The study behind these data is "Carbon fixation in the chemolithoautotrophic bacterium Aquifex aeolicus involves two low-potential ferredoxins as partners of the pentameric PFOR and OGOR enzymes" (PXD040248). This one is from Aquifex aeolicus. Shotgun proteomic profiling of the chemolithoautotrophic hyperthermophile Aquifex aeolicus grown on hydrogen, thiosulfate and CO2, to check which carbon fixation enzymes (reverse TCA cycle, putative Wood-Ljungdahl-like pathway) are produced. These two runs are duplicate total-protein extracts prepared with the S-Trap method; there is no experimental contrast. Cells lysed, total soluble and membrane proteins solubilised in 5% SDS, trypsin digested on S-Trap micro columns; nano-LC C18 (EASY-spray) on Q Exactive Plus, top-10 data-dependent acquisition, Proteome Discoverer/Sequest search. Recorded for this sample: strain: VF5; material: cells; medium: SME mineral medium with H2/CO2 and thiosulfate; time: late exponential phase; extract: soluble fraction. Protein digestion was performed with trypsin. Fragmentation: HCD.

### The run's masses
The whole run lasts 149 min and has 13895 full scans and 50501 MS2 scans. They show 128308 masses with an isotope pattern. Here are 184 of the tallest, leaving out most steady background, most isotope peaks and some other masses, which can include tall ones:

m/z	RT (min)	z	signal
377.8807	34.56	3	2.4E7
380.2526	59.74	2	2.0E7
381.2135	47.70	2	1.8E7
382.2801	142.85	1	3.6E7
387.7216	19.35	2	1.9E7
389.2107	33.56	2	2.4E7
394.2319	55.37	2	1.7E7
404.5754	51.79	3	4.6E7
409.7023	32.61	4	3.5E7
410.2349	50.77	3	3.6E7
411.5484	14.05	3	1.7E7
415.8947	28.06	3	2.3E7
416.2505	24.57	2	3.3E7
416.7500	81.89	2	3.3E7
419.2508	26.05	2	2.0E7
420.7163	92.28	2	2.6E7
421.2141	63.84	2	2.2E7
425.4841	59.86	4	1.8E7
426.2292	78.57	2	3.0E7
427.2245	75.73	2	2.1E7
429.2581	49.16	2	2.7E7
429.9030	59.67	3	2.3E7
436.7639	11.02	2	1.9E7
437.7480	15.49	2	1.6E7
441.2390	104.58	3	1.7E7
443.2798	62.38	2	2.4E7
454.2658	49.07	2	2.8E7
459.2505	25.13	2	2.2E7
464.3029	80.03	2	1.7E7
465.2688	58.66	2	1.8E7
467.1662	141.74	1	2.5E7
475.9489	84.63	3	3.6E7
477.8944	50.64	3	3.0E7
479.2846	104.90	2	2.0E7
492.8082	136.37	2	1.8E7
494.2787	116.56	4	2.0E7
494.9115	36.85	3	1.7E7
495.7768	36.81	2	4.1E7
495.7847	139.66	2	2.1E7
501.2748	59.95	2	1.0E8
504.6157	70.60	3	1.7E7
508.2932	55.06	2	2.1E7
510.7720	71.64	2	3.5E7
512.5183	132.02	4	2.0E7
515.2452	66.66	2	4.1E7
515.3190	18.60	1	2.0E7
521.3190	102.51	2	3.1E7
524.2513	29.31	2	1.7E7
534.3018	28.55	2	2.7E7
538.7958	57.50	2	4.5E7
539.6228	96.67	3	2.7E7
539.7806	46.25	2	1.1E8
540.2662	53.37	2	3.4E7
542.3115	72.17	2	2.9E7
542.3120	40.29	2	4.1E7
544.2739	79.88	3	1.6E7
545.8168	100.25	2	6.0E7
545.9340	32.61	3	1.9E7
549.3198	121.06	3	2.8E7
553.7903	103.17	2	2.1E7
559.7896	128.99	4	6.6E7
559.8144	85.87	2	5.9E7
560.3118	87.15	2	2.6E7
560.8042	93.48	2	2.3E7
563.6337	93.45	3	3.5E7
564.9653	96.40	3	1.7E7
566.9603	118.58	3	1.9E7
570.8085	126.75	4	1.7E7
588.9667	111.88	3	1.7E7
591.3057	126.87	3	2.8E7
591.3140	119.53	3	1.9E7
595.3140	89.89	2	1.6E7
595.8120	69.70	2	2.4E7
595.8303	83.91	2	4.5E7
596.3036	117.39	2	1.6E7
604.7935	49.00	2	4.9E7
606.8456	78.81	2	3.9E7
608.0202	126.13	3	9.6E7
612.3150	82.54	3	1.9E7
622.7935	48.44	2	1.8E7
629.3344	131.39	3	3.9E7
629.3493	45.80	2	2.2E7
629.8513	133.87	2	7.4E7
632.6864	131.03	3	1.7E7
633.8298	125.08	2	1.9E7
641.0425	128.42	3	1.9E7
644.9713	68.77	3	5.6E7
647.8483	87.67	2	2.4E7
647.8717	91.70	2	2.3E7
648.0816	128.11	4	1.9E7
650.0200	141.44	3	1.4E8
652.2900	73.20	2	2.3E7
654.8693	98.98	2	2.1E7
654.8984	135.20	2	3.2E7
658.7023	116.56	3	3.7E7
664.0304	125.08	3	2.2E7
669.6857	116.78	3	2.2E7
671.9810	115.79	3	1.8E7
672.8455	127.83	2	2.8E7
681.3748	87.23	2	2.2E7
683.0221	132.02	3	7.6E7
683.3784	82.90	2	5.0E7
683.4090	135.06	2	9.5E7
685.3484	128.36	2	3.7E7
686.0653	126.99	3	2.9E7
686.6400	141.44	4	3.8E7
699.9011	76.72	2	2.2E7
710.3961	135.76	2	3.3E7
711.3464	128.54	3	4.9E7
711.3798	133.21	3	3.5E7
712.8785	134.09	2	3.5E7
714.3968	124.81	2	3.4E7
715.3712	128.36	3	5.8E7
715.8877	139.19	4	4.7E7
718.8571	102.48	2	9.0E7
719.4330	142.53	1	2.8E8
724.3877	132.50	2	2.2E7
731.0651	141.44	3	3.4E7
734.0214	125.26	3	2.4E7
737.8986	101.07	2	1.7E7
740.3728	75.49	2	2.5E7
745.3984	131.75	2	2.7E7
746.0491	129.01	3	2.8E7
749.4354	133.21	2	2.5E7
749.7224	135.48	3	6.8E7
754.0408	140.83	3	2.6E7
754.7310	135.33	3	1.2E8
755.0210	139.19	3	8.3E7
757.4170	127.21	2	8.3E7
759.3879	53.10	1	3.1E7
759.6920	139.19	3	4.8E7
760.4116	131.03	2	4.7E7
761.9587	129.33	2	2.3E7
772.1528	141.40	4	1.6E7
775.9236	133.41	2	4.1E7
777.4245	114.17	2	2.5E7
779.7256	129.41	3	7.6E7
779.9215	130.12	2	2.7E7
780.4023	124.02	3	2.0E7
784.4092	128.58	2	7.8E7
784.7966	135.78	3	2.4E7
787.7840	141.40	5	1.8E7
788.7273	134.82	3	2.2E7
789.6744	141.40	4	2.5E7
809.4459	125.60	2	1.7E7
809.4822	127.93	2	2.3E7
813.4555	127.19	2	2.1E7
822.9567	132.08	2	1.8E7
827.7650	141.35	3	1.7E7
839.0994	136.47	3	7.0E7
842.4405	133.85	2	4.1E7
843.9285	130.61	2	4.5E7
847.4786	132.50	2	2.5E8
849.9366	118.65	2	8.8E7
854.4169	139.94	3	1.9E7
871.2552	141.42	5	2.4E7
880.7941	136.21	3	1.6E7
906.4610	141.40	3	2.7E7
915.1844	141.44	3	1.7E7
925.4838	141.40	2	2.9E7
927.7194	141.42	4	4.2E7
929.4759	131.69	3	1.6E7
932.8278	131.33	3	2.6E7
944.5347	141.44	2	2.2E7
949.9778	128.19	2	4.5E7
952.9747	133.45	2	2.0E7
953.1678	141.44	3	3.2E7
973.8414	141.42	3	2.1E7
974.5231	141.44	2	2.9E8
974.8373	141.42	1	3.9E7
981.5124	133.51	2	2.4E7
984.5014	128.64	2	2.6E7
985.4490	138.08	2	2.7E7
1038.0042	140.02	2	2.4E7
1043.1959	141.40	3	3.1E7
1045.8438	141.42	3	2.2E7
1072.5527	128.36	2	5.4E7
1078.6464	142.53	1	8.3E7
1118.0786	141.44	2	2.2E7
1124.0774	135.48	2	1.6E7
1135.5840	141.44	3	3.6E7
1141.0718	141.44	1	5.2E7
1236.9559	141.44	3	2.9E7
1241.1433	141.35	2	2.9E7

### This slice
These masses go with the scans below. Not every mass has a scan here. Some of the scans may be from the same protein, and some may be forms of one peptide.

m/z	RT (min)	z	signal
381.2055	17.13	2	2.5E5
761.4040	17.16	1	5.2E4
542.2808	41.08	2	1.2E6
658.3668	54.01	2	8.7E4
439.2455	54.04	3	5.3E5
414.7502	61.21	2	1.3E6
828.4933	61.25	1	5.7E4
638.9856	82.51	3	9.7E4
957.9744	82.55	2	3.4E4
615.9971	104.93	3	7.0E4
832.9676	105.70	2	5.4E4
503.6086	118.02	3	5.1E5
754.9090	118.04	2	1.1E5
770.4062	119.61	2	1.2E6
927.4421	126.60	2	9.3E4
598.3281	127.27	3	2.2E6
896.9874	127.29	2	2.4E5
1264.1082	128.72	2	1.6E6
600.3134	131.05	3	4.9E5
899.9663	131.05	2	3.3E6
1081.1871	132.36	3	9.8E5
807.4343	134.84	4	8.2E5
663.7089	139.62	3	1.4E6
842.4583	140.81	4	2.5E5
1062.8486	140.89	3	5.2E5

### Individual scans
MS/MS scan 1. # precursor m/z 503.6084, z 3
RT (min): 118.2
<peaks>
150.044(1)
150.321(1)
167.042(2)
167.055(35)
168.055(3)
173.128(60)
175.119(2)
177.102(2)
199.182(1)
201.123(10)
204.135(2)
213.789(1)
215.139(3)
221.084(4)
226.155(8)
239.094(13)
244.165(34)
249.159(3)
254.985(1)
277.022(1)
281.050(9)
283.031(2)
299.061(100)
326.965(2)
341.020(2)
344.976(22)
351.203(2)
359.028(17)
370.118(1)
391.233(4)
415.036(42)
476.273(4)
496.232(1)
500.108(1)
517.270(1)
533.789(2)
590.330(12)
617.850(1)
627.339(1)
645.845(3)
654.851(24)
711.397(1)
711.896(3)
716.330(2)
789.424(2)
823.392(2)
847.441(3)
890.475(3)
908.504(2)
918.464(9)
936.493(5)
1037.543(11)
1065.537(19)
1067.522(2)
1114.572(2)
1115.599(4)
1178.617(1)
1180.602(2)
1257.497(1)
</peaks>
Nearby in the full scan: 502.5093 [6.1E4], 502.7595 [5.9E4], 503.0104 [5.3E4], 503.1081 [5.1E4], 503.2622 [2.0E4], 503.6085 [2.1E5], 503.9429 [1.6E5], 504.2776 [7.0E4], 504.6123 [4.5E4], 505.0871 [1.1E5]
Peaks accounted for: 244.165 = y(2) +PK; 391.233 = y(3) +F; 476.273 = y(8)(2+); 533.789 = y(9)(2+) +D; 590.330 = y(10)(2+) +L; 654.851 = y(11)(2+) +E; 711.397 = y(12)(2+) +L; 201.123 = b(2) +SL; 226.155 = y(2)-H2O; 645.845 = y(11)-H2O(2+); 173.128 = a(2)
Call: SLELDRYGLAFPK 99%
Protein: Carbamoyl phosphate synthase large chain, N-terminal section (carB1, O67869)

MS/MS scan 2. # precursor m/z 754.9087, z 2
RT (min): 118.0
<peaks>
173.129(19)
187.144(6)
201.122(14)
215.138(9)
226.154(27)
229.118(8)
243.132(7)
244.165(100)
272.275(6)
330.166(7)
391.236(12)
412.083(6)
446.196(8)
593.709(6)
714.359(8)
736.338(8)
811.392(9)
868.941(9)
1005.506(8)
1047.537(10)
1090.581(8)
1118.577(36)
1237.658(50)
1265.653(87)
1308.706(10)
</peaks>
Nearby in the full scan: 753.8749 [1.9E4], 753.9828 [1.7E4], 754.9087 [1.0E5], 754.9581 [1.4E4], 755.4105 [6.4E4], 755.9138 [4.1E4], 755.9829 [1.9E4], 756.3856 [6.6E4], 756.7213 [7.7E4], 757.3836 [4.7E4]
Same neutral mass as scan 1, at another charge and at about the same time. The peaks in common include that scan's b(2), y(2) and y(3).
Peaks accounted for: 244.165 = y(2) +PK; 391.236 = y(3) +F; 1308.706 = y(11); 201.122 = b(2) +SL; 330.166 = b(3) +E; 1047.537 = b(9); 1118.577 = b(10) +A; 1265.653 = b(11) +F; 226.154 = y(2)-H2O; 173.129 = a(2); 1237.658 = a(11); 215.138 = int. LE-CO; 229.118 = int. LD; 243.132 = int. LE
Call: SLELDRYGLAFPK 90%
Protein: Carbamoyl phosphate synthase large chain, N-terminal section (carB1, O67869)

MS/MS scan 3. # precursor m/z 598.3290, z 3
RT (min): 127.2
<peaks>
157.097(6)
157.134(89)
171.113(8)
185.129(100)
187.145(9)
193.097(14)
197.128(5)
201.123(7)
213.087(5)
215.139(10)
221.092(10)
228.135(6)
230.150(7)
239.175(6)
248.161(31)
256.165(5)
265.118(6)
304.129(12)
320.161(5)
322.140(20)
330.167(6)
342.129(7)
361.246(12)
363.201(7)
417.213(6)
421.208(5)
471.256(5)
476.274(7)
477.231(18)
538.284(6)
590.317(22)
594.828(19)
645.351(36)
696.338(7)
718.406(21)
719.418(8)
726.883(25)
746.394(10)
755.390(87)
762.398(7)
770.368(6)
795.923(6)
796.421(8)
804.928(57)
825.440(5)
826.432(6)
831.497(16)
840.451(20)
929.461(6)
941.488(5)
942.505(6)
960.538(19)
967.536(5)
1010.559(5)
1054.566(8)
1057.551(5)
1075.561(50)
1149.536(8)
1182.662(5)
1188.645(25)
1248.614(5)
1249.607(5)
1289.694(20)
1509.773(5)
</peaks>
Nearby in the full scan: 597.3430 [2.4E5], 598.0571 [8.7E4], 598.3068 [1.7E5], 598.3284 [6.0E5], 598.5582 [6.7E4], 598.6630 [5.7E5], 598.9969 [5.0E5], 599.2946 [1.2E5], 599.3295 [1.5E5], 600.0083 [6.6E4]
Peaks accounted for: 248.161 = y(2) +TK; 361.246 = y(3) +I; 476.274 = y(4) +D; 590.317 = y(5) +N; 831.497 = y(7) +LK; 960.538 = y(8) +E; 538.284 = y(9)(2+) +D; 1188.645 = y(10) +L; 594.828 = y(10)(2+); 1289.694 = y(11) +T; 645.351 = y(11)(2+); 726.883 = y(12)(2+) +Y; 1509.773 = y(13) +G; 755.390 = y(13)(2+); 804.928 = y(14)(2+) +V; 840.451 = y(15)(2+) +A; 185.129 = b(2) +LA; 718.406 = b(7); 1075.561 = b(10) +DEL; 230.150 = y(2)-H2O; 746.394 = y(13)-H2O(2+); 795.923 = y(14)-H2O(2+); 796.421 = y(14)-NH3(2+); 1057.551 = b(10)-H2O; 157.134 = a(2); 157.097 = int. VG; 171.113 = int. AV; 187.145 = int. TL-CO; 193.097 = int. GY-CO; 197.128 = int. TL-H2O; 215.139 = int. TL; 221.092 = int. GY; 228.135 = int. AVG; 265.118 = int. YT; 304.129 = int. GYT-H2O; 320.161 = int. VGY; 322.140 = int. GYT; 330.167 = int. TLD; 421.208 = int. VGYT; 471.256 = int. LKND
Call: LAVGYTLDELKNDITK 99%
Protein: Carbamoyl phosphate synthase large chain, N-terminal section (carB1, O67869)

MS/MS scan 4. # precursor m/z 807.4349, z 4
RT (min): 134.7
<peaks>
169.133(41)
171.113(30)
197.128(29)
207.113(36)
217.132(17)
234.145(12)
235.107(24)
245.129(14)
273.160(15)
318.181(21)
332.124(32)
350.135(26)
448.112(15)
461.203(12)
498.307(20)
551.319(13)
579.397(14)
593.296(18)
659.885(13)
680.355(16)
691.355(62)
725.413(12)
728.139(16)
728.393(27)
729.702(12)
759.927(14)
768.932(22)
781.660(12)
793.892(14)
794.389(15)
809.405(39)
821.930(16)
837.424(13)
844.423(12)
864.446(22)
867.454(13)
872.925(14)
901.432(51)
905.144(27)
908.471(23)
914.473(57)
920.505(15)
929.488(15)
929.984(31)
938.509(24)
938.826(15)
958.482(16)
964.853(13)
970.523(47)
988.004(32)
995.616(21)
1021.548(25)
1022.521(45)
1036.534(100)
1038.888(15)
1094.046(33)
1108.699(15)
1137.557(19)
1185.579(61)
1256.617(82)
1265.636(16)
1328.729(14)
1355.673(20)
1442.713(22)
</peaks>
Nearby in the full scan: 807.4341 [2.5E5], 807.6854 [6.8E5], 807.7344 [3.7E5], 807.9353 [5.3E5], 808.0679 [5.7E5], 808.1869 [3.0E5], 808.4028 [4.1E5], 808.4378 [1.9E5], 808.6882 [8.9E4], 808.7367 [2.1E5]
Peaks accounted for: 551.319 = y(4); 680.355 = y(5) +E; 809.405 = y(6) +E; 908.471 = y(7) +V; 1022.521 = y(8) +N; 1185.579 = y(9) +Y; 593.296 = y(9)(2+); 1256.617 = y(10) +A; 1355.673 = y(11) +V; 1442.713 = y(12) +S; 793.892 = y(14)(2+) +GS; 844.423 = y(15)(2+) +T; 872.925 = y(16)(2+) +G; 901.432 = y(17)(2+) +G; 867.454 = y(24)(3+); 905.144 = y(25)(3+) +I; 970.523 = y(27)(3+) +PV; 728.139 = y(27)(4+); 171.113 = b(2) +IG; 318.181 = b(3) +F; 579.397 = int. PVILR; 728.393 = y(27)(4+) 13C; 794.389 = y(14)(2+) 13C
Call: IGFPVILRPAFTLGGTGSSVAYNVEEFKEK 99%
Protein: Carbamoyl phosphate synthase large chain, N-terminal section (carB1, O67869)

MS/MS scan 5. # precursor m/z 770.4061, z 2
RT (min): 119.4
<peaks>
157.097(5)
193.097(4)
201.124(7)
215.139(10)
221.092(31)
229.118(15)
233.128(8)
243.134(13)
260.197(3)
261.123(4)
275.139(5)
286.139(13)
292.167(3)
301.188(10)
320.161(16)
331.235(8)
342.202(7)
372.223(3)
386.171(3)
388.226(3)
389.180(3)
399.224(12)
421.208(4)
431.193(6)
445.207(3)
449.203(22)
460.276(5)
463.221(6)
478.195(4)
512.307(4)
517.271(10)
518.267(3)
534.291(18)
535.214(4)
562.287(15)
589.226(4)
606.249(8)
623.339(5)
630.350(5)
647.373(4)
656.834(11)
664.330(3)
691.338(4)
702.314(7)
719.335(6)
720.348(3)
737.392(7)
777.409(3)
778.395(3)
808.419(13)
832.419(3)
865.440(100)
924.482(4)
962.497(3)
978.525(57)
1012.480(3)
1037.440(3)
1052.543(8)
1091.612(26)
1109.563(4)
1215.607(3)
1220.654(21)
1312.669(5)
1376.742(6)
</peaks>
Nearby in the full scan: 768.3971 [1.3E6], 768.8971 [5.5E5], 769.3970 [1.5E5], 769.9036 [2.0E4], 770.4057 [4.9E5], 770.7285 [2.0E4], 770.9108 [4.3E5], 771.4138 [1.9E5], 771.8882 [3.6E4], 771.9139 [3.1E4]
Peaks accounted for: 260.197 = y(2) +IK; 331.235 = y(3) +A; 460.276 = y(4) +E; 623.339 = y(5) +Y; 808.419 = y(7) +AN; 865.440 = y(8) +G; 978.525 = y(9) +I; 1091.612 = y(10) +L; 1220.654 = y(11) +E; 1376.742 = y(13) +GV; 221.092 = b(2) +YG; 320.161 = b(3) +V; 449.203 = b(4) +E; 562.287 = b(5) +L; 431.193 = b(4)-H2O; 193.097 = a(2); 292.167 = a(3); 421.208 = a(4); 534.291 = a(5); 157.097 = int. GV; 201.124 = int. VE-CO; 215.139 = int. EL-CO; 229.118 = int. VE; 243.134 = int. EL; 286.139 = int. GVE; 342.202 = int. VEL; 399.224 = int. GVEL; 478.195 = int. ANYE
Call: YGVELIGANYEAIK 99%
Protein: Carbamoyl phosphate synthase large chain, N-terminal section (carB1, O67869)

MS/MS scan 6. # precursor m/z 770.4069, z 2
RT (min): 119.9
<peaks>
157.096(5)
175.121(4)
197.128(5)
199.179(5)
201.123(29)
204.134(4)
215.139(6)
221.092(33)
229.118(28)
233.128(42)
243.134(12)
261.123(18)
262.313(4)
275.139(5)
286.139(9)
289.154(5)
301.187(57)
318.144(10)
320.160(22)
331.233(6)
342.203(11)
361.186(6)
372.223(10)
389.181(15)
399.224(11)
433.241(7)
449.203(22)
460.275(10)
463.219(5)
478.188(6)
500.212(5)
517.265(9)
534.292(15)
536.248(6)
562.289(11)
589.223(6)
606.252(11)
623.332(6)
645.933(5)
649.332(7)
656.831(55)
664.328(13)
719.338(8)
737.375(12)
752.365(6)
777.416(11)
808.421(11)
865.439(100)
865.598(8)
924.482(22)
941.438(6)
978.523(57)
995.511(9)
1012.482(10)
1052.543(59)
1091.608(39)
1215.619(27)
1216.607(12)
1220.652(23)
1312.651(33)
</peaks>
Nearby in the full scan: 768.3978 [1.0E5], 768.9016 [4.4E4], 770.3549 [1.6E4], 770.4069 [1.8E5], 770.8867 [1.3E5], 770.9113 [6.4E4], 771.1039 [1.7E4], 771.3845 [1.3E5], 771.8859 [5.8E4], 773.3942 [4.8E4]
Same precursor as scan 5 and at about the same time. Shared peaks include that scan's y(3), y(4), y(5), y(7), y(8), y(9), y(10) and y(11).
Peaks accounted for: 331.233 = y(3) +AIK; 460.275 = y(4) +E; 623.332 = y(5) +Y; 737.375 = y(6) +N; 808.421 = y(7) +A; 865.439 = y(8) +G; 978.523 = y(9) +I; 1091.608 = y(10) +L; 1220.652 = y(11) +E; 221.092 = b(2) +YG; 320.160 = b(3) +V; 449.203 = b(4) +E; 562.289 = b(5) +L; 534.292 = a(5); 286.139 = int. GVE; 342.203 = int. VEL; 399.224 = int. GVEL
Call: YGVELIGANYEAIK 99%
Protein: Carbamoyl phosphate synthase large chain, N-terminal section (carB1, O67869)

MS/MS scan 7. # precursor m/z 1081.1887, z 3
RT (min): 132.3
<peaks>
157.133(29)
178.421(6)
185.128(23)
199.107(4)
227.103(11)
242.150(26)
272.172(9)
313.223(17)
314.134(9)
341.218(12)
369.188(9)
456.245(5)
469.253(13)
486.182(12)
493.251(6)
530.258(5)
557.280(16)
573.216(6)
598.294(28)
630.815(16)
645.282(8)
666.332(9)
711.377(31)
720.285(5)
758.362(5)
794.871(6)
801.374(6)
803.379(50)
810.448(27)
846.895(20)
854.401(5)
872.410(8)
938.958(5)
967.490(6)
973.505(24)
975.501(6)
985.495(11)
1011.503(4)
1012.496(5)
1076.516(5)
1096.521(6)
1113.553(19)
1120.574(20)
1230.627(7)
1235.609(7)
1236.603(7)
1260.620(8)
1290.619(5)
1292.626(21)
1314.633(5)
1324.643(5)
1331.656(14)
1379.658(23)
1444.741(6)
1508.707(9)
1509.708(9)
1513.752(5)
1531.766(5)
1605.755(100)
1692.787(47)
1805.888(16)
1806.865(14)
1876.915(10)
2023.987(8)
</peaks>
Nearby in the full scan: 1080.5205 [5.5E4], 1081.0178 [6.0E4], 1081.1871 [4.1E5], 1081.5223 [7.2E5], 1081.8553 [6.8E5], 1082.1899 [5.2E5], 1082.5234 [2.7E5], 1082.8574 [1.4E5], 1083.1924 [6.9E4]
Peaks accounted for: 272.172 = y(2) +PR; 1314.633 = y(23)(2+); 185.128 = b(2) +AI; 242.150 = b(3) +G; 341.218 = b(4) +V; 456.245 = b(5) +D; 758.362 = b(9); 872.410 = b(10) +N; 985.495 = b(11) +I; 1113.553 = b(12) +Q; 1260.620 = b(13) +F; 1331.656 = b(14) +A; 1444.741 = b(15) +L; 1531.766 = b(16) +S; 369.188 = y(3)-NH3; 846.895 = y(14)-H2O(2+); 854.401 = b(10)-H2O; 967.490 = b(11)-H2O; 1096.521 = b(12)-NH3; 1513.752 = b(16)-H2O; 157.133 = a(2); 313.223 = a(4); 314.134 = int. SPE; 486.182 = int. PESGD
Call: AIGVDTGGSNIQFALSPESGDFYVIEM(cam)NPR 15% or AIGVDTGGSNIQFALSPESGD(cam)FYVIEMNPR 10% or AIGVDTGGSNIQFALSPESGDFYVIE(cam)MNPR 10%
Protein: Carbamoyl phosphate synthase large chain, N-terminal section (carB1, O67869), if the peptide is right

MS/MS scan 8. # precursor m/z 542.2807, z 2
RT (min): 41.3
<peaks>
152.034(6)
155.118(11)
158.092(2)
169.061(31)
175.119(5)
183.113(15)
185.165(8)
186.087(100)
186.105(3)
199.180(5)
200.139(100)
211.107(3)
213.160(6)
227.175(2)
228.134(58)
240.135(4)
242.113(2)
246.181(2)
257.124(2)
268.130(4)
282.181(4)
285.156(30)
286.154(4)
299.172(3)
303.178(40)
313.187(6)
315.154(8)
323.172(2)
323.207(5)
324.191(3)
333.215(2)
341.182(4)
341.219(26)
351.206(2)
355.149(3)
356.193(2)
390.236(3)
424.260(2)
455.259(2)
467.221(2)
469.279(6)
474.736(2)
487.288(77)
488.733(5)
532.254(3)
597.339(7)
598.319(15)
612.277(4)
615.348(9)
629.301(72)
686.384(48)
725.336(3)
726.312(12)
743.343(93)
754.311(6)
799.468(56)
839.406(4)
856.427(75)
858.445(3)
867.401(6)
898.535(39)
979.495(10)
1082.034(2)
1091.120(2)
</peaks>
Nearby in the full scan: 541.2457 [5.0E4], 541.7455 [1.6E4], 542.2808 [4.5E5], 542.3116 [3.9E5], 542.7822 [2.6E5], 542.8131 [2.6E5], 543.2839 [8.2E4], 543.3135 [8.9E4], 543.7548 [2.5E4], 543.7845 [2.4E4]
Peaks accounted for: 175.119 = y(1) +R; 303.178 = y(2) +Q; 629.301 = y(5) +PND; 315.154 = y(5)(2+); 743.343 = y(6) +N; 856.427 = y(7) +I; 228.134 = b(2) +NL; 341.219 = b(3) +I; 455.259 = b(4) +N; 158.092 = y(1)-NH3; 286.154 = y(2)-NH3; 612.277 = y(5)-NH3; 725.336 = y(6)-H2O; 726.312 = y(6)-NH3; 839.406 = y(7)-NH3; 211.107 = b(2)-NH3; 323.207 = b(3)-H2O; 324.191 = b(3)-NH3; 200.139 = a(2); 199.180 = int. LI-CO; 227.175 = int. LI
Call: NLINPNDQR 99%
Protein: Carbamoyl phosphate synthase large chain, N-terminal section (carB1, O67869)
Probably mixed in: GQVLAQPGSVK (2+, m/z 542.31): 186.087 = b(2); 246.181 = y(2); 285.156 = b(3); 333.215 = y(3); 390.236 = y(4); 469.279 = b(5); 487.288 = y(5); 597.339 = b(6); 615.348 = y(6); 686.384 = y(7); 799.468 = y(8); 898.535 = y(9)

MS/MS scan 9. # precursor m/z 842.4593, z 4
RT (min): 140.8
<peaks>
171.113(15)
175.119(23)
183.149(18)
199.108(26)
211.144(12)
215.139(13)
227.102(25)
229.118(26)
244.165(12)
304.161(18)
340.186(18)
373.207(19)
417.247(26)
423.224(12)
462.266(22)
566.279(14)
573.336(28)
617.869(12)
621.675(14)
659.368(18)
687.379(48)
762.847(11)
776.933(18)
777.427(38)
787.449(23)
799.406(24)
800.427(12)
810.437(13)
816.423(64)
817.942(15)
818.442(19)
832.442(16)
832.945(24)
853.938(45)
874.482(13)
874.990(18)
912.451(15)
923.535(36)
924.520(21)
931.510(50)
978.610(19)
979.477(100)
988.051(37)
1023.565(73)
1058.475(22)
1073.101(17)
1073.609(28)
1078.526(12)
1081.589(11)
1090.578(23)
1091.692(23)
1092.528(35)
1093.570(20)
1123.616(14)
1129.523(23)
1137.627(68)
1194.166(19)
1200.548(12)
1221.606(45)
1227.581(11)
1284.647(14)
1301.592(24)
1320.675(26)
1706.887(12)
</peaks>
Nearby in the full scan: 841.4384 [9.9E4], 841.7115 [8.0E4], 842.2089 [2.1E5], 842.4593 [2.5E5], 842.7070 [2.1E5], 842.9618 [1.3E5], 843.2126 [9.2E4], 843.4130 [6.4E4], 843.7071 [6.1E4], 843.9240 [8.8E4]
Peaks accounted for: 175.119 = y(1) +R; 304.161 = y(2) +E; 417.247 = y(3) +L; 573.336 = y(5) +GV; 687.379 = y(6) +N; 816.423 = y(7) +E; 979.477 = y(8) +Y; 1221.606 = y(10) +EL; 1320.675 = y(11) +V; 810.437 = b(7); 923.535 = b(8) +L; 462.266 = b(8)(2+); 617.869 = b(11)(2+) +PTL; 817.942 = b(16)(2+); 874.482 = b(17)(2+) +L; 931.510 = b(18)(2+) +N; 988.051 = b(19)(2+) +L; 1023.565 = b(20)(2+) +A; 1073.101 = b(21)(2+) +V; 1137.627 = b(22)(2+) +E; 1194.166 = b(23)(2+) +L; 799.406 = y(7)-NH3; 340.186 = b(6)-H2O(2+); 171.113 = int. LG; 183.149 = int. LP-CO; 199.108 = int. PT; 211.144 = int. LP; 215.139 = int. TL; 229.118 = int. VE; 818.442 = b(16)(2+) 13C; 874.990 = b(17)(2+) 13C; 1073.609 = b(21)(2+) 13C
Call: KERPDALLPTLGGQTGLNLAVELYENGVLER with an M+1 precursor 99%
Protein: Carbamoyl phosphate synthase large chain, N-terminal section (carB1, O67869)

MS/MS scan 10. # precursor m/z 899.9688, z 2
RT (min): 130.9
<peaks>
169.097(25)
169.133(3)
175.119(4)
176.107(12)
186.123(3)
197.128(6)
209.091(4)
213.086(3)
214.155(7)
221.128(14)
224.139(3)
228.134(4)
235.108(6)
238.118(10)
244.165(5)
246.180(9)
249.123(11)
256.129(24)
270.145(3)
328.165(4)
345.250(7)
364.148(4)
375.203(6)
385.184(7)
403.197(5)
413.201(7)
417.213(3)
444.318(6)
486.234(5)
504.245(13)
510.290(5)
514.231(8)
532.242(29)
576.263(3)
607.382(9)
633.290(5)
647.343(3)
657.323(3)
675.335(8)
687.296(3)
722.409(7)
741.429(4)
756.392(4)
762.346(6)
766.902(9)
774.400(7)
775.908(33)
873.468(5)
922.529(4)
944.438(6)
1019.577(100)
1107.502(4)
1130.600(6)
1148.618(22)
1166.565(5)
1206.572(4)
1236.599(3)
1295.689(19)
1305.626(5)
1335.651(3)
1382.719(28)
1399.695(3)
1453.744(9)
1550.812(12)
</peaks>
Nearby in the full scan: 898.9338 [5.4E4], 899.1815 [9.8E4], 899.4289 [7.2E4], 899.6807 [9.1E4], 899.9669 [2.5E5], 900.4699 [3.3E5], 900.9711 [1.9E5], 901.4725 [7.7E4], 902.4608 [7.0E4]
Peaks accounted for: 246.180 = y(2) +VK; 345.250 = y(3) +V; 444.318 = y(4) +V; 607.382 = y(5) +Y; 722.409 = y(6) +D; 922.529 = y(8) +SI; 1019.577 = y(9) +P; 510.290 = y(9)(2+); 1148.618 = y(10) +E; 1295.689 = y(11) +F; 1382.719 = y(12) +S; 1550.812 = y(14) +PA; 775.908 = y(14)(2+); 249.123 = b(2) +FT; 417.213 = b(4) +PA; 504.245 = b(5) +S; 1130.600 = y(10)-H2O; 766.902 = y(14)-H2O(2+); 328.165 = b(3)-H2O; 486.234 = b(5)-H2O; 762.346 = b(7)-H2O; 221.128 = a(2); 169.097 = int. PA; 235.108 = int. SF; 238.118 = int. PAS-H2O; 256.129 = int. PAS; 270.145 = int. TPA; 364.148 = int. SFE; 403.197 = int. PASF; 413.201 = int. PSID; 532.242 = int. PASFE; 576.263 = int. PSIDY; 675.335 = int. PSIDYV
Call: FTPASFEPSIDYVVVK 99%
Protein: Carbamoyl phosphate synthase large chain, N-terminal section (carB1, O67869)

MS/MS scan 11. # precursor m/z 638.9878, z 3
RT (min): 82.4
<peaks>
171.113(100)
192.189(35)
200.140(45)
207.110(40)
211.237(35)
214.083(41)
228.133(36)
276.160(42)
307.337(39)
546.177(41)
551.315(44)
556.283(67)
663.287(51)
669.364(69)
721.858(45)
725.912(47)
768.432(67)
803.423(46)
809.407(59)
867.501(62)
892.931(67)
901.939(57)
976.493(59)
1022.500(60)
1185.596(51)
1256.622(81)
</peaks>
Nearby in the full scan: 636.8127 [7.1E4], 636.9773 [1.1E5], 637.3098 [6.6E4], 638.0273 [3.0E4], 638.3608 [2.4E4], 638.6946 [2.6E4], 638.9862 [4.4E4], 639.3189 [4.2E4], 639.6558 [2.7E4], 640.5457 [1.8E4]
Relative to scan 4, this peptide measures about 1311.77 Da lighter. Shared peaks include that scan's b(2), y(4), y(6), y(8), y(9) and y(10).
Peaks accounted for: 276.160 = y(2) +EK; 551.315 = y(4) +FK; 809.407 = y(6) +EE; 1022.500 = y(8) +NV; 1185.596 = y(9) +Y; 1256.622 = y(10) +A; 721.858 = y(12)(2+) +SV; 171.113 = b(2) +LG; 228.133 = b(3) +G; 892.931 = y(17)-NH3(2+); 200.140 = a(3)
Call: LGGTGSSVAYNVEEFKEK 99%
Protein: Carbamoyl phosphate synthase large chain, N-terminal section (carB1, O67869)

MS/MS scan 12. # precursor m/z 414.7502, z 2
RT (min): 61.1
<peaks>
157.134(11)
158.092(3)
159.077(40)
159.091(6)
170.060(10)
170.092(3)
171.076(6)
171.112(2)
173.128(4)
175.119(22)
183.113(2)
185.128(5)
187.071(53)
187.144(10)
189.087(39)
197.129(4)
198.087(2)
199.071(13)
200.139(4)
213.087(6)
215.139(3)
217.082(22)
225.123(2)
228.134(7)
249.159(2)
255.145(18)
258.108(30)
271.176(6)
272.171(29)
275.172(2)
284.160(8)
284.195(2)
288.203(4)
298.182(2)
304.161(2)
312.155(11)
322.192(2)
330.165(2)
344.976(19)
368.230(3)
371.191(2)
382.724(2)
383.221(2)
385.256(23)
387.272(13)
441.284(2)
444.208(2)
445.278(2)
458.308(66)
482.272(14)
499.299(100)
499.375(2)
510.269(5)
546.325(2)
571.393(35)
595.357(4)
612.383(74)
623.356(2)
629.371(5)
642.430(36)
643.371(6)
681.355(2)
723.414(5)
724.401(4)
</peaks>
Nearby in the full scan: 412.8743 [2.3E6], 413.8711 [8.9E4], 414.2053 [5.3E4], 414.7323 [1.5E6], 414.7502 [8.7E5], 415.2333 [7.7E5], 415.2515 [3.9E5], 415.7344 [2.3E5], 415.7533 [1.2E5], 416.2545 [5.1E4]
Peaks accounted for: 175.119 = y(1) +R; 288.203 = y(2) +I; 387.272 = y(3) +V; 458.308 = y(4) +A; 571.393 = y(5) +I; 642.430 = y(6) +A; 187.071 = b(2) +DA; 258.108 = b(3) +A; 371.191 = b(4) +I; 158.092 = y(1)-NH3; 271.176 = y(2)-NH3; 441.284 = y(4)-NH3; 159.077 = a(2); 284.195 = int. IAV
Call: DAAIAVIR 99%
Protein: Carbamoyl phosphate synthase large chain, N-terminal section (carB1, O67869)
Probably mixed in: DTLNLPR (2+, m/z 414.73): 217.082 = b(2); 272.171 = y(2); 330.165 = b(3); 385.256 = y(3); 444.208 = b(4); 499.299 = y(4); 612.383 = y(5)

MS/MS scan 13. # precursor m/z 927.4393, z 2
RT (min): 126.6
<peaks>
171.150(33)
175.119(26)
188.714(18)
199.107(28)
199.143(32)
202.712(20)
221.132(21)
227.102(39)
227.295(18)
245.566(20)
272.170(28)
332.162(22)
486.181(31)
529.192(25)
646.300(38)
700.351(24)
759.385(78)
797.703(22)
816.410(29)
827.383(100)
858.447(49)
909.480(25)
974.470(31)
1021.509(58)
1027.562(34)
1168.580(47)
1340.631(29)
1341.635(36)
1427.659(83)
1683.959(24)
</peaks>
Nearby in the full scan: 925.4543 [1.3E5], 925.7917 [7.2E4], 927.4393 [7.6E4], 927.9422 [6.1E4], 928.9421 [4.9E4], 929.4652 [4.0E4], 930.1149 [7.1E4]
Peaks accounted for: 175.119 = y(1) +R; 272.170 = y(2) +P; 646.300 = y(5) +EMN; 759.385 = y(6) +I; 858.447 = y(7) +V; 1021.509 = y(8) +Y; 1168.580 = y(9) +F; 1340.631 = y(11) +GD; 1427.659 = y(12) +S; 827.383 = y(14)(2+) +PE; 199.107 = int. PE-CO; 227.102 = int. PE; 486.181 = int. PESGD; 1341.635 = y(11) 13C
Call: LSPESGDFYVIEMNPR 99%
Protein: Carbamoyl phosphate synthase large chain, N-terminal section (carB1, O67869)

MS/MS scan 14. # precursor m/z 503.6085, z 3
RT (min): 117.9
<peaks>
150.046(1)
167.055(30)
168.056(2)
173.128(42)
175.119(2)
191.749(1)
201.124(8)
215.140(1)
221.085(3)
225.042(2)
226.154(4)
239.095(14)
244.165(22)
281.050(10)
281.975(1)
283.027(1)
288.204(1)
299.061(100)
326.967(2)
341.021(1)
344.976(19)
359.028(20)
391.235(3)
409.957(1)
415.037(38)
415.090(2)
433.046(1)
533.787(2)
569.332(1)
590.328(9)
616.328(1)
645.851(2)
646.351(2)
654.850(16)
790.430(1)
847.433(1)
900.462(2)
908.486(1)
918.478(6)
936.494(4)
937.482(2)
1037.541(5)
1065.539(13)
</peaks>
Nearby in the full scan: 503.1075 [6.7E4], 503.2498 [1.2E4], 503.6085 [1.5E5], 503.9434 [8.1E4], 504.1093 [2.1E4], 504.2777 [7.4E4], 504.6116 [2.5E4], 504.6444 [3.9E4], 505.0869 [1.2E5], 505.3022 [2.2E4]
The same precursor as scan 1 and at about the same time. Shared peaks include scan 1's b(2), y(2), y(3), y(9)(2+), y(10)(2+) and y(11)(2+).
Peaks accounted for: 244.165 = y(2) +PK; 391.235 = y(3) +F; 533.787 = y(9)(2+); 590.328 = y(10)(2+) +L; 654.850 = y(11)(2+) +E; 201.124 = b(2) +SL; 226.154 = y(2)-H2O; 645.851 = y(11)-H2O(2+); 173.128 = a(2); 646.351 = y(11)-H2O(2+) 13C
Call: SLELDRYGLAFPK 90%
Protein: Carbamoyl phosphate synthase large chain, N-terminal section (carB1, O67869)

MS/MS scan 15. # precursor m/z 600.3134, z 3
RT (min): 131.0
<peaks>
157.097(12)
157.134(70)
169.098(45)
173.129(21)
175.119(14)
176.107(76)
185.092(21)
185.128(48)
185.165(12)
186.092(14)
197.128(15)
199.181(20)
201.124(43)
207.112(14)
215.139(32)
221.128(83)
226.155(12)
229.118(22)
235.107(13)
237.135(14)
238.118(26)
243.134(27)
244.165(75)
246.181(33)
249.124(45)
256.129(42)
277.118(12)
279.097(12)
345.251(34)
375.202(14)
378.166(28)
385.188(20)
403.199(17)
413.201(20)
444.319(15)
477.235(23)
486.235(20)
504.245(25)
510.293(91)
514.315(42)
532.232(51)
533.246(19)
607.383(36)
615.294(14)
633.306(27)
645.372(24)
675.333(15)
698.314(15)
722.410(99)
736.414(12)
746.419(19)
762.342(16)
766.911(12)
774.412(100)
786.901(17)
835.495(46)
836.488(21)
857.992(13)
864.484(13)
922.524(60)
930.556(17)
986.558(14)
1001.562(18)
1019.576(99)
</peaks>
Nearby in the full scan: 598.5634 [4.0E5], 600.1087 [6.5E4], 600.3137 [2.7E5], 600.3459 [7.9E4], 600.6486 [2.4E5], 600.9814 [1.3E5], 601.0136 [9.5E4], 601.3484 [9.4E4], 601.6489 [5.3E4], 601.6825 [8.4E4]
The same neutral mass as scan 10, in a different charge state and at about the same time. Recurring here: scan 10's y(2), y(3), y(4), y(5), y(6), y(8), y(9) and y(9)(2+).
Peaks accounted for: 246.181 = y(2) +VK; 345.251 = y(3) +V; 173.129 = y(3)(2+); 444.319 = y(4) +V; 607.383 = y(5) +Y; 722.410 = y(6) +D; 835.495 = y(7) +I; 922.524 = y(8) +S; 1019.576 = y(9) +P; 510.293 = y(9)(2+); 249.124 = b(2) +FT; 504.245 = b(5) +PAS; 1001.562 = y(9)-H2O; 766.911 = y(14)-H2O(2+); 486.235 = b(5)-H2O; 633.306 = b(6)-H2O; 762.342 = b(7)-H2O; 221.128 = a(2); 238.118 = int. PAS-H2O; 256.129 = int. PAS; 378.166 = int. DYV; 403.199 = int. PASF; 413.201 = int. PSID; 477.235 = int. DYVV; 675.333 = int. PSIDYV
Call: FTPASFEPSIDYVVVK 99%
Protein: Carbamoyl phosphate synthase large chain, N-terminal section (carB1, O67869)

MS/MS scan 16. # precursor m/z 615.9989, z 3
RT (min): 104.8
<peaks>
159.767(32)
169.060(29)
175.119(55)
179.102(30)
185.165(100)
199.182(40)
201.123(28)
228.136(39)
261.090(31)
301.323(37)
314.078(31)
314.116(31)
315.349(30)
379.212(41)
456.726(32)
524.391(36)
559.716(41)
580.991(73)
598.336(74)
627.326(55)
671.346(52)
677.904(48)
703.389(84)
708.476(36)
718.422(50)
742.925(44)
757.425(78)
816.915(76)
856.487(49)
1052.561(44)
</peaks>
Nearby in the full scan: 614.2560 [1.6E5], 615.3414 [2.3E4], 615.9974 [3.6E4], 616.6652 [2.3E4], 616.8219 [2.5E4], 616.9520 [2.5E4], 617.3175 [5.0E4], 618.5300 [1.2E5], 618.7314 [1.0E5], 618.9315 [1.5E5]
Peaks accounted for: 175.119 = y(1) +R; 757.425 = y(7); 379.212 = y(7)(2+); 856.487 = y(8) +V; 677.904 = y(13)(2+)
Call: ETMESIGLKVPESAVVR with an M+1 precursor 90%
Protein: Carbamoyl phosphate synthase large chain, N-terminal section (carB1, O67869)

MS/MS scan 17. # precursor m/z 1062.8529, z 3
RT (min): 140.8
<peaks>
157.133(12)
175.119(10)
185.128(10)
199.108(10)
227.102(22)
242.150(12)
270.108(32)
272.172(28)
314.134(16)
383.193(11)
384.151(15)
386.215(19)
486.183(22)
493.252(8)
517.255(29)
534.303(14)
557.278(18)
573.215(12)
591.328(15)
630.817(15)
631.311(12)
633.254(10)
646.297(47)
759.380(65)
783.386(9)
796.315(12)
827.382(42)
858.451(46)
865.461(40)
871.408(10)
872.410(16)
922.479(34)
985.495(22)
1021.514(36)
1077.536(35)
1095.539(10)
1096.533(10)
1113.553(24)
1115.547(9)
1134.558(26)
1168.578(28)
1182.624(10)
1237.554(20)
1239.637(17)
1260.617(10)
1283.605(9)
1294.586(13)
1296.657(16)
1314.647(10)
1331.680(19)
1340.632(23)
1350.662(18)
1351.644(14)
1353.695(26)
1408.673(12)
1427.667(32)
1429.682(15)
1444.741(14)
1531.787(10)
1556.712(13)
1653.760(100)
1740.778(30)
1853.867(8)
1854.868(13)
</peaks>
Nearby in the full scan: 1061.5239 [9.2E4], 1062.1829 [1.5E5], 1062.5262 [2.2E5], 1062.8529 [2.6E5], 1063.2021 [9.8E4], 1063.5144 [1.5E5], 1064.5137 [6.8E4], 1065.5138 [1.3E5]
Peaks accounted for: 175.119 = y(1) +R; 272.172 = y(2) +P; 386.215 = y(3) +N; 517.255 = y(4) +M; 646.297 = y(5) +E; 759.380 = y(6) +I; 858.451 = y(7) +V; 1021.514 = y(8) +Y; 1168.578 = y(9) +F; 1283.605 = y(10) +D; 1340.632 = y(11) +G; 1427.667 = y(12) +S; 1556.712 = y(13) +E; 1653.760 = y(14) +P; 827.382 = y(14)(2+); 1740.778 = y(15) +S; 1853.867 = y(16) +L; 185.128 = b(2) +AI; 242.150 = b(3) +G; 872.410 = b(10); 985.495 = b(11) +I; 1113.553 = b(12) +Q; 1260.617 = b(13) +F; 1444.741 = b(15) +AL; 1531.787 = b(16) +S; 1095.539 = b(12)-H2O; 1096.533 = b(12)-NH3; 157.133 = a(2); 199.108 = int. PE-CO; 227.102 = int. PE; 314.134 = int. SPE; 486.183 = int. PESGD; 633.254 = int. PESGDF; 1854.868 = y(16) 13C
Call: AIGVDTGGSNIQFALSPESGDFYVIEMNPR with an M+2 precursor 99%
Protein: Carbamoyl phosphate synthase large chain, N-terminal section (carB1, O67869)

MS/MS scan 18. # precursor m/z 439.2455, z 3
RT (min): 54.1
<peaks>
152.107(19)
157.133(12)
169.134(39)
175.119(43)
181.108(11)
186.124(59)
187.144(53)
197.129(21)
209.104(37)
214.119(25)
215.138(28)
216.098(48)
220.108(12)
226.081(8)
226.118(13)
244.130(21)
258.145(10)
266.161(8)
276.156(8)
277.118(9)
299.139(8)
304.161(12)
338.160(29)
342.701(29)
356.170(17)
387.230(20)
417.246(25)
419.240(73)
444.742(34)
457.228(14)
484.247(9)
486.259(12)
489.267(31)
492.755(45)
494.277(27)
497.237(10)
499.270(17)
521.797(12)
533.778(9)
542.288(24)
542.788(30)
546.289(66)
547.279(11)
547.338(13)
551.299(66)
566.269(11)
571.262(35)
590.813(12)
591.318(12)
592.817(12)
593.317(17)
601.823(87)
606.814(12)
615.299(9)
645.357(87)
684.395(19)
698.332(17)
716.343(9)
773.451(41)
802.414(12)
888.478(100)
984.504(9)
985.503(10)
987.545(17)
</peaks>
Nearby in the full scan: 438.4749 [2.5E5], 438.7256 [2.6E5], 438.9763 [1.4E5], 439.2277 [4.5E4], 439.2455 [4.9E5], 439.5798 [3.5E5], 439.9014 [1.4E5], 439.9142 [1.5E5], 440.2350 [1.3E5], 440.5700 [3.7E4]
Peaks accounted for: 175.119 = y(1) +R; 304.161 = y(2) +E; 417.246 = y(3) +L; 546.289 = y(4) +E; 645.357 = y(5) +V; 773.451 = y(6) +K; 387.230 = y(6)(2+); 888.478 = y(7) +D; 444.742 = y(7)(2+); 987.545 = y(8) +V; 494.277 = y(8)(2+); 551.299 = y(9)(2+) +N; 601.823 = y(10)(2+) +T; 215.138 = b(2) +LT; 542.288 = y(9)-H2O(2+); 542.788 = y(9)-NH3(2+); 592.817 = y(10)-H2O(2+); 197.129 = b(2)-H2O; 187.144 = a(2); 186.124 = int. NV-CO; 214.119 = int. NV; 216.098 = int. TN; 244.130 = int. DK; 593.317 = y(10)-H2O(2+) 13C
Call: LTNVDKVELER 99%
Protein: Carbamoyl phosphate synthase large chain, N-terminal section (carB1, O67869)
Probably mixed in: HAFTNPVANDHKPFR (4+, m/z 438.47): 209.104 = b(2); 356.170 = b(3); 419.240 = y(3); 547.338 = y(4); 571.262 = b(5); 684.395 = y(5); 984.504 = y(8)

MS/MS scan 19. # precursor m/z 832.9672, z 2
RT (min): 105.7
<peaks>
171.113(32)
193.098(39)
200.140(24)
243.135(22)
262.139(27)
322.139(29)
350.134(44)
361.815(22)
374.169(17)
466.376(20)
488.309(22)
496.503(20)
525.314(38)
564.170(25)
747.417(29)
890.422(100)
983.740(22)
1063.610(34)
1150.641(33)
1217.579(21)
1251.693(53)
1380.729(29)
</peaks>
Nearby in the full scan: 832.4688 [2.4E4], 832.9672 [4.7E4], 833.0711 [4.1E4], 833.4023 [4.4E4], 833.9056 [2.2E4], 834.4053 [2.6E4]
Peaks accounted for: 262.139 = y(2) +DK; 488.309 = y(4) +LL; 1063.610 = y(9); 1150.641 = y(10) +S; 1251.693 = y(11) +T; 1380.729 = y(12) +E; 747.417 = y(13)(2+) +L; 171.113 = b(2) +VA
Call: VALETSPIHEVLLDK with an M+1 precursor 99%
Protein: Carbamoyl phosphate synthase large chain, N-terminal section (carB1, O67869)

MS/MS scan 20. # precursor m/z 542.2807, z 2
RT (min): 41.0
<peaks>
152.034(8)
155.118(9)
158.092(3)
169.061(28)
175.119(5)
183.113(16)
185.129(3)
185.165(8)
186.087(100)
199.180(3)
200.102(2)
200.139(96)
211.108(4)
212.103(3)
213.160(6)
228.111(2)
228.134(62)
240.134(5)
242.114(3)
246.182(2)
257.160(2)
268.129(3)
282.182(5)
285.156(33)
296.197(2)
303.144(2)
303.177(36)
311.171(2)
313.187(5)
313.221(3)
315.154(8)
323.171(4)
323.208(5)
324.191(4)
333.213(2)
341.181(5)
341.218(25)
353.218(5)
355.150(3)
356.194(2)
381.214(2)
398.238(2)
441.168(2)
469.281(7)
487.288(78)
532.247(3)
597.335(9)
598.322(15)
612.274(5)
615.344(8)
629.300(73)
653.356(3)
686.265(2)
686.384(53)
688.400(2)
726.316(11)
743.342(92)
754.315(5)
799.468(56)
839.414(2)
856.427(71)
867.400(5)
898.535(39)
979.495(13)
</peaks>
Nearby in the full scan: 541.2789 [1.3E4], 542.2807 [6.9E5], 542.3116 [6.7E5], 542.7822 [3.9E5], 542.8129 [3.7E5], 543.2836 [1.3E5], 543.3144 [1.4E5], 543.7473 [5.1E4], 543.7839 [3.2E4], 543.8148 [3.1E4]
Same precursor as scan 8 and at about the same time. Shared peaks include that scan's b(2), b(3), y(1), y(2), y(5), y(5)(2+), y(6) and y(7).
Peaks accounted for: 175.119 = y(1) +R; 303.177 = y(2) +Q; 532.247 = y(4) +ND; 629.300 = y(5) +P; 315.154 = y(5)(2+); 743.342 = y(6) +N; 856.427 = y(7) +I; 228.134 = b(2) +NL; 341.218 = b(3) +I; 158.092 = y(1)-NH3; 612.274 = y(5)-NH3; 726.316 = y(6)-NH3; 211.108 = b(2)-NH3; 323.208 = b(3)-H2O; 324.191 = b(3)-NH3; 200.139 = a(2); 313.221 = a(3); 212.103 = int. NP
Call: NLINPNDQR 99%
Protein: Carbamoyl phosphate synthase large chain, N-terminal section (carB1, O67869)
Probably mixed in: GQVLAQPGSVK (2+, m/z 542.31): 186.087 = b(2); 246.182 = y(2); 285.156 = b(3); 333.213 = y(3); 398.238 = b(4); 487.288 = y(5); 597.335 = b(6); 615.344 = y(6); 686.384 = y(7); 799.468 = y(8); 898.535 = y(9)

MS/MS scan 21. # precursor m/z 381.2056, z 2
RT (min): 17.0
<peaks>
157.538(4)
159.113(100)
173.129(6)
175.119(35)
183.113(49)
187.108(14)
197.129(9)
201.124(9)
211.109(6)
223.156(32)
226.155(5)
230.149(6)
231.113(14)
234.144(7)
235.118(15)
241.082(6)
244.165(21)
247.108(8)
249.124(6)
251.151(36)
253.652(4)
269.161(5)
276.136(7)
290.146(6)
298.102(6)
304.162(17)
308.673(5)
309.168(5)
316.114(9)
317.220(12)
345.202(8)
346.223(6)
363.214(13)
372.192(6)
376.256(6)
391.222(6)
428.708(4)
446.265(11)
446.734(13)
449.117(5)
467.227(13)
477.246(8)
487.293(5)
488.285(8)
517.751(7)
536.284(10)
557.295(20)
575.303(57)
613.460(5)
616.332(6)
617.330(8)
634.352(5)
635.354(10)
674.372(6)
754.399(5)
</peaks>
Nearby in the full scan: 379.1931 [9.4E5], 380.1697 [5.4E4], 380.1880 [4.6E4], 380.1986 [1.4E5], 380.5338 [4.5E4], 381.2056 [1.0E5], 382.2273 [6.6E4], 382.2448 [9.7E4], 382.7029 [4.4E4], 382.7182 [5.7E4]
Peaks accounted for: 317.220 = y(3) +GLK; 446.265 = y(4) +E; 575.303 = y(5) +E; 674.372 = y(6) +V; 187.108 = b(2) +SV; 557.295 = y(5)-H2O; 159.113 = a(2); 298.102 = int. EEG-H2O; 316.114 = int. EEG
Call: SVEEGLK 90%
Protein: Carbamoyl phosphate synthase large chain, N-terminal section (carB1, O67869)

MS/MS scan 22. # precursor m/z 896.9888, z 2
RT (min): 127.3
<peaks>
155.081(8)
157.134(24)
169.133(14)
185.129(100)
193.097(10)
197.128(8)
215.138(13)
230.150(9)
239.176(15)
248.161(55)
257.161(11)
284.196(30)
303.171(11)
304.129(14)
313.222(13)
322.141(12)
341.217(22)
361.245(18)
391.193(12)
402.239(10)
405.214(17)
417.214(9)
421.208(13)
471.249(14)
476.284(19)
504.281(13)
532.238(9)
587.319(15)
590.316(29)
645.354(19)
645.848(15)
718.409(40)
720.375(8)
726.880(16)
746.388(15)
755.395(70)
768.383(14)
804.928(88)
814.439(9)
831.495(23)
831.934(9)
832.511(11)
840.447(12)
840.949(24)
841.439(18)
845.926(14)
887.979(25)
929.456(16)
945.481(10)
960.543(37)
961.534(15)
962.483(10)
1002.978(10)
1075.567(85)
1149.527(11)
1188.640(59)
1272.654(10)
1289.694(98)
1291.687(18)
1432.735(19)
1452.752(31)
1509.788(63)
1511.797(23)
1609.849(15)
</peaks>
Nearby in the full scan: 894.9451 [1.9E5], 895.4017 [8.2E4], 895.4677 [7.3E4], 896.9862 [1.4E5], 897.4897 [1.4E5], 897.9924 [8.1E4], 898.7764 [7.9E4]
The same neutral mass as scan 3, at another charge and at about the same time. The peaks in common include that scan's y(10), y(11), y(11)(2+), y(12)(2+), y(13), y(13)(2+), y(14)(2+) and y(15)(2+).
Peaks accounted for: 248.161 = y(2) +TK; 361.245 = y(3) +I; 590.316 = y(5) +ND; 831.495 = y(7) +LK; 960.543 = y(8) +E; 1188.640 = y(10) +LD; 1289.694 = y(11) +T; 645.354 = y(11)(2+); 1452.752 = y(12) +Y; 726.880 = y(12)(2+); 1509.788 = y(13) +G; 755.395 = y(13)(2+); 804.928 = y(14)(2+) +V; 840.447 = y(15)(2+) +A; 185.129 = b(2) +LA; 284.196 = b(3) +V; 341.217 = b(4) +G; 504.281 = b(5) +Y; 718.409 = b(7) +TL; 962.483 = b(9) +DE; 1075.567 = b(10) +L; 1432.735 = b(13) +KND; 230.150 = y(2)-H2O; 1272.654 = y(11)-NH3; 746.388 = y(13)-H2O(2+); 831.934 = y(15)-NH3(2+); 587.319 = b(6)-H2O; 157.134 = a(2); 313.222 = a(4); 476.284 = a(5); 887.979 = p-H2O(2+); 197.128 = int. TL-H2O; 215.138 = int. TL; 304.129 = int. GYT-H2O; 322.141 = int. GYT; 421.208 = int. VGYT
Call: LAVGYTLDELKNDITK 99%
Protein: Carbamoyl phosphate synthase large chain, N-terminal section (carB1, O67869)

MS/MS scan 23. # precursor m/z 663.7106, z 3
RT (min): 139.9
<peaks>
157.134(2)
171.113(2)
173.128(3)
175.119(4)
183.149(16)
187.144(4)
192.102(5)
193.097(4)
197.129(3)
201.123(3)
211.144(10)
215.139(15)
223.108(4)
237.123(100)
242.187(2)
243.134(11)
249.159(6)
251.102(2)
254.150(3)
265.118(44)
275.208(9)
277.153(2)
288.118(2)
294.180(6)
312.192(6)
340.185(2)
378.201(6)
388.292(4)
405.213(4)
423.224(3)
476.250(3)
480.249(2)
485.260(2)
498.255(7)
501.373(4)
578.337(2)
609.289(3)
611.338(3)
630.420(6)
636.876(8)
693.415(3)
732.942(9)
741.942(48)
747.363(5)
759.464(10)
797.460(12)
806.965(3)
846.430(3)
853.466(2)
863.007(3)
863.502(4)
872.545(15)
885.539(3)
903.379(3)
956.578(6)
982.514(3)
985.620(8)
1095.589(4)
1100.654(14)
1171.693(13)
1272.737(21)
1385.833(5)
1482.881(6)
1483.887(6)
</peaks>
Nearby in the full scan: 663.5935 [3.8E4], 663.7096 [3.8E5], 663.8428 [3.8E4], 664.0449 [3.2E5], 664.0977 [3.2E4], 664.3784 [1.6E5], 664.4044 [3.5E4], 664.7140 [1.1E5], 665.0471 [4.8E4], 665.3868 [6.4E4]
Peaks accounted for: 275.208 = y(2) +KK; 388.292 = y(3) +I; 501.373 = y(4) +I; 630.420 = y(5) +E; 759.464 = y(6) +E; 872.545 = y(7) +L; 985.620 = y(8) +I; 1100.654 = y(9) +D; 1171.693 = y(10) +A; 1272.737 = y(11) +T; 636.876 = y(11)(2+); 1385.833 = y(12) +L; 693.415 = y(12)(2+); 1482.881 = y(13) +P; 741.942 = y(13)(2+); 863.007 = y(15)(2+) +IE; 265.118 = b(2) +TY; 378.201 = b(3) +I; 732.942 = y(13)-H2O(2+); 797.460 = y(14)-H2O(2+); 237.123 = a(2); 183.149 = int. PL-CO; 187.144 = int. LT-CO; 197.129 = int. LT-H2O; 211.144 = int. PL; 215.139 = int. LT; 242.187 = int. IK; 243.134 = int. IE; 249.159 = int. YI-CO; 277.153 = int. YI; 288.118 = int. TAD; 294.180 = int. PLT-H2O; 312.192 = int. PLT; 340.185 = int. IEP; 485.260 = int. ILEE; 498.255 = int. PLTAD; 611.338 = int. PLTADI; 863.502 = y(15)(2+) 13C; 1483.887 = y(13) 13C
Call: TYIEPLTADILEEIIKK 99%
Protein: Carbamoyl phosphate synthase large chain, N-terminal section (carB1, O67869)

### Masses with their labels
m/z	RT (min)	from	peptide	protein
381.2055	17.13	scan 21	SVEEGLK	carB1
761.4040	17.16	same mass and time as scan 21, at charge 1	SVEEGLK	carB1
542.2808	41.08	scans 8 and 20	NLINPNDQR	carB1
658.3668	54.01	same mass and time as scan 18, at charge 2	LTNVDKVELER	carB1
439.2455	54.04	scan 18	LTNVDKVELER	carB1
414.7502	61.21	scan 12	DAAIAVIR	carB1
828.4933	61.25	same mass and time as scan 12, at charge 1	DAAIAVIR	carB1
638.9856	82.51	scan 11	LGGTGSSVAYNVEEFKEK	carB1
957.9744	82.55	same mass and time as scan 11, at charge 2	LGGTGSSVAYNVEEFKEK	carB1
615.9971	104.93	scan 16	ETMESIGLKVPESAVVR with an M+1 precursor	carB1
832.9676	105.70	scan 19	VALETSPIHEVLLDK with an M+1 precursor	carB1
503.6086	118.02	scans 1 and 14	SLELDRYGLAFPK	carB1
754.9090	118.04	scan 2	SLELDRYGLAFPK	carB1
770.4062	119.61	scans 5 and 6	YGVELIGANYEAIK	carB1
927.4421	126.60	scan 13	LSPESGDFYVIEMNPR	carB1
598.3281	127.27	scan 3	LAVGYTLDELKNDITK	carB1
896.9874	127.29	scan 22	LAVGYTLDELKNDITK	carB1
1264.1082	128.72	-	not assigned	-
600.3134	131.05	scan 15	FTPASFEPSIDYVVVK	carB1
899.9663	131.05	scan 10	FTPASFEPSIDYVVVK	carB1
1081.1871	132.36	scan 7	AIGVDTGGSNIQFALSPESGDFYVIEM(cam)NPR (only a guess)	carB1, if the peptide is right
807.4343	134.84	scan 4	IGFPVILRPAFTLGGTGSSVAYNVEEFKEK	carB1
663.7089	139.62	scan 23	TYIEPLTADILEEIIKK	carB1
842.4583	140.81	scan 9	KERPDALLPTLGGQTGLNLAVELYENGVLER with an M+1 precursor	carB1
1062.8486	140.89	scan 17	AIGVDTGGSNIQFALSPESGDFYVIEMNPR with an M+2 precursor	carB1

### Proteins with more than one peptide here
- Scans 1, 2, 3, 4, 5, 6, 8, 9, 10, 11, 12, 13, 14, 15, 16, 17, 18, 19, 20, 21, 22 and 23: 16 peptides of Carbamoyl phosphate synthase large chain, N-terminal section (carB1, O67869). These scans cover residues 64-124, 134-157, 162-191, 194-208, 266-303, 326-357 and 400-432 of its 557 residues. Scan 7 may belong here too.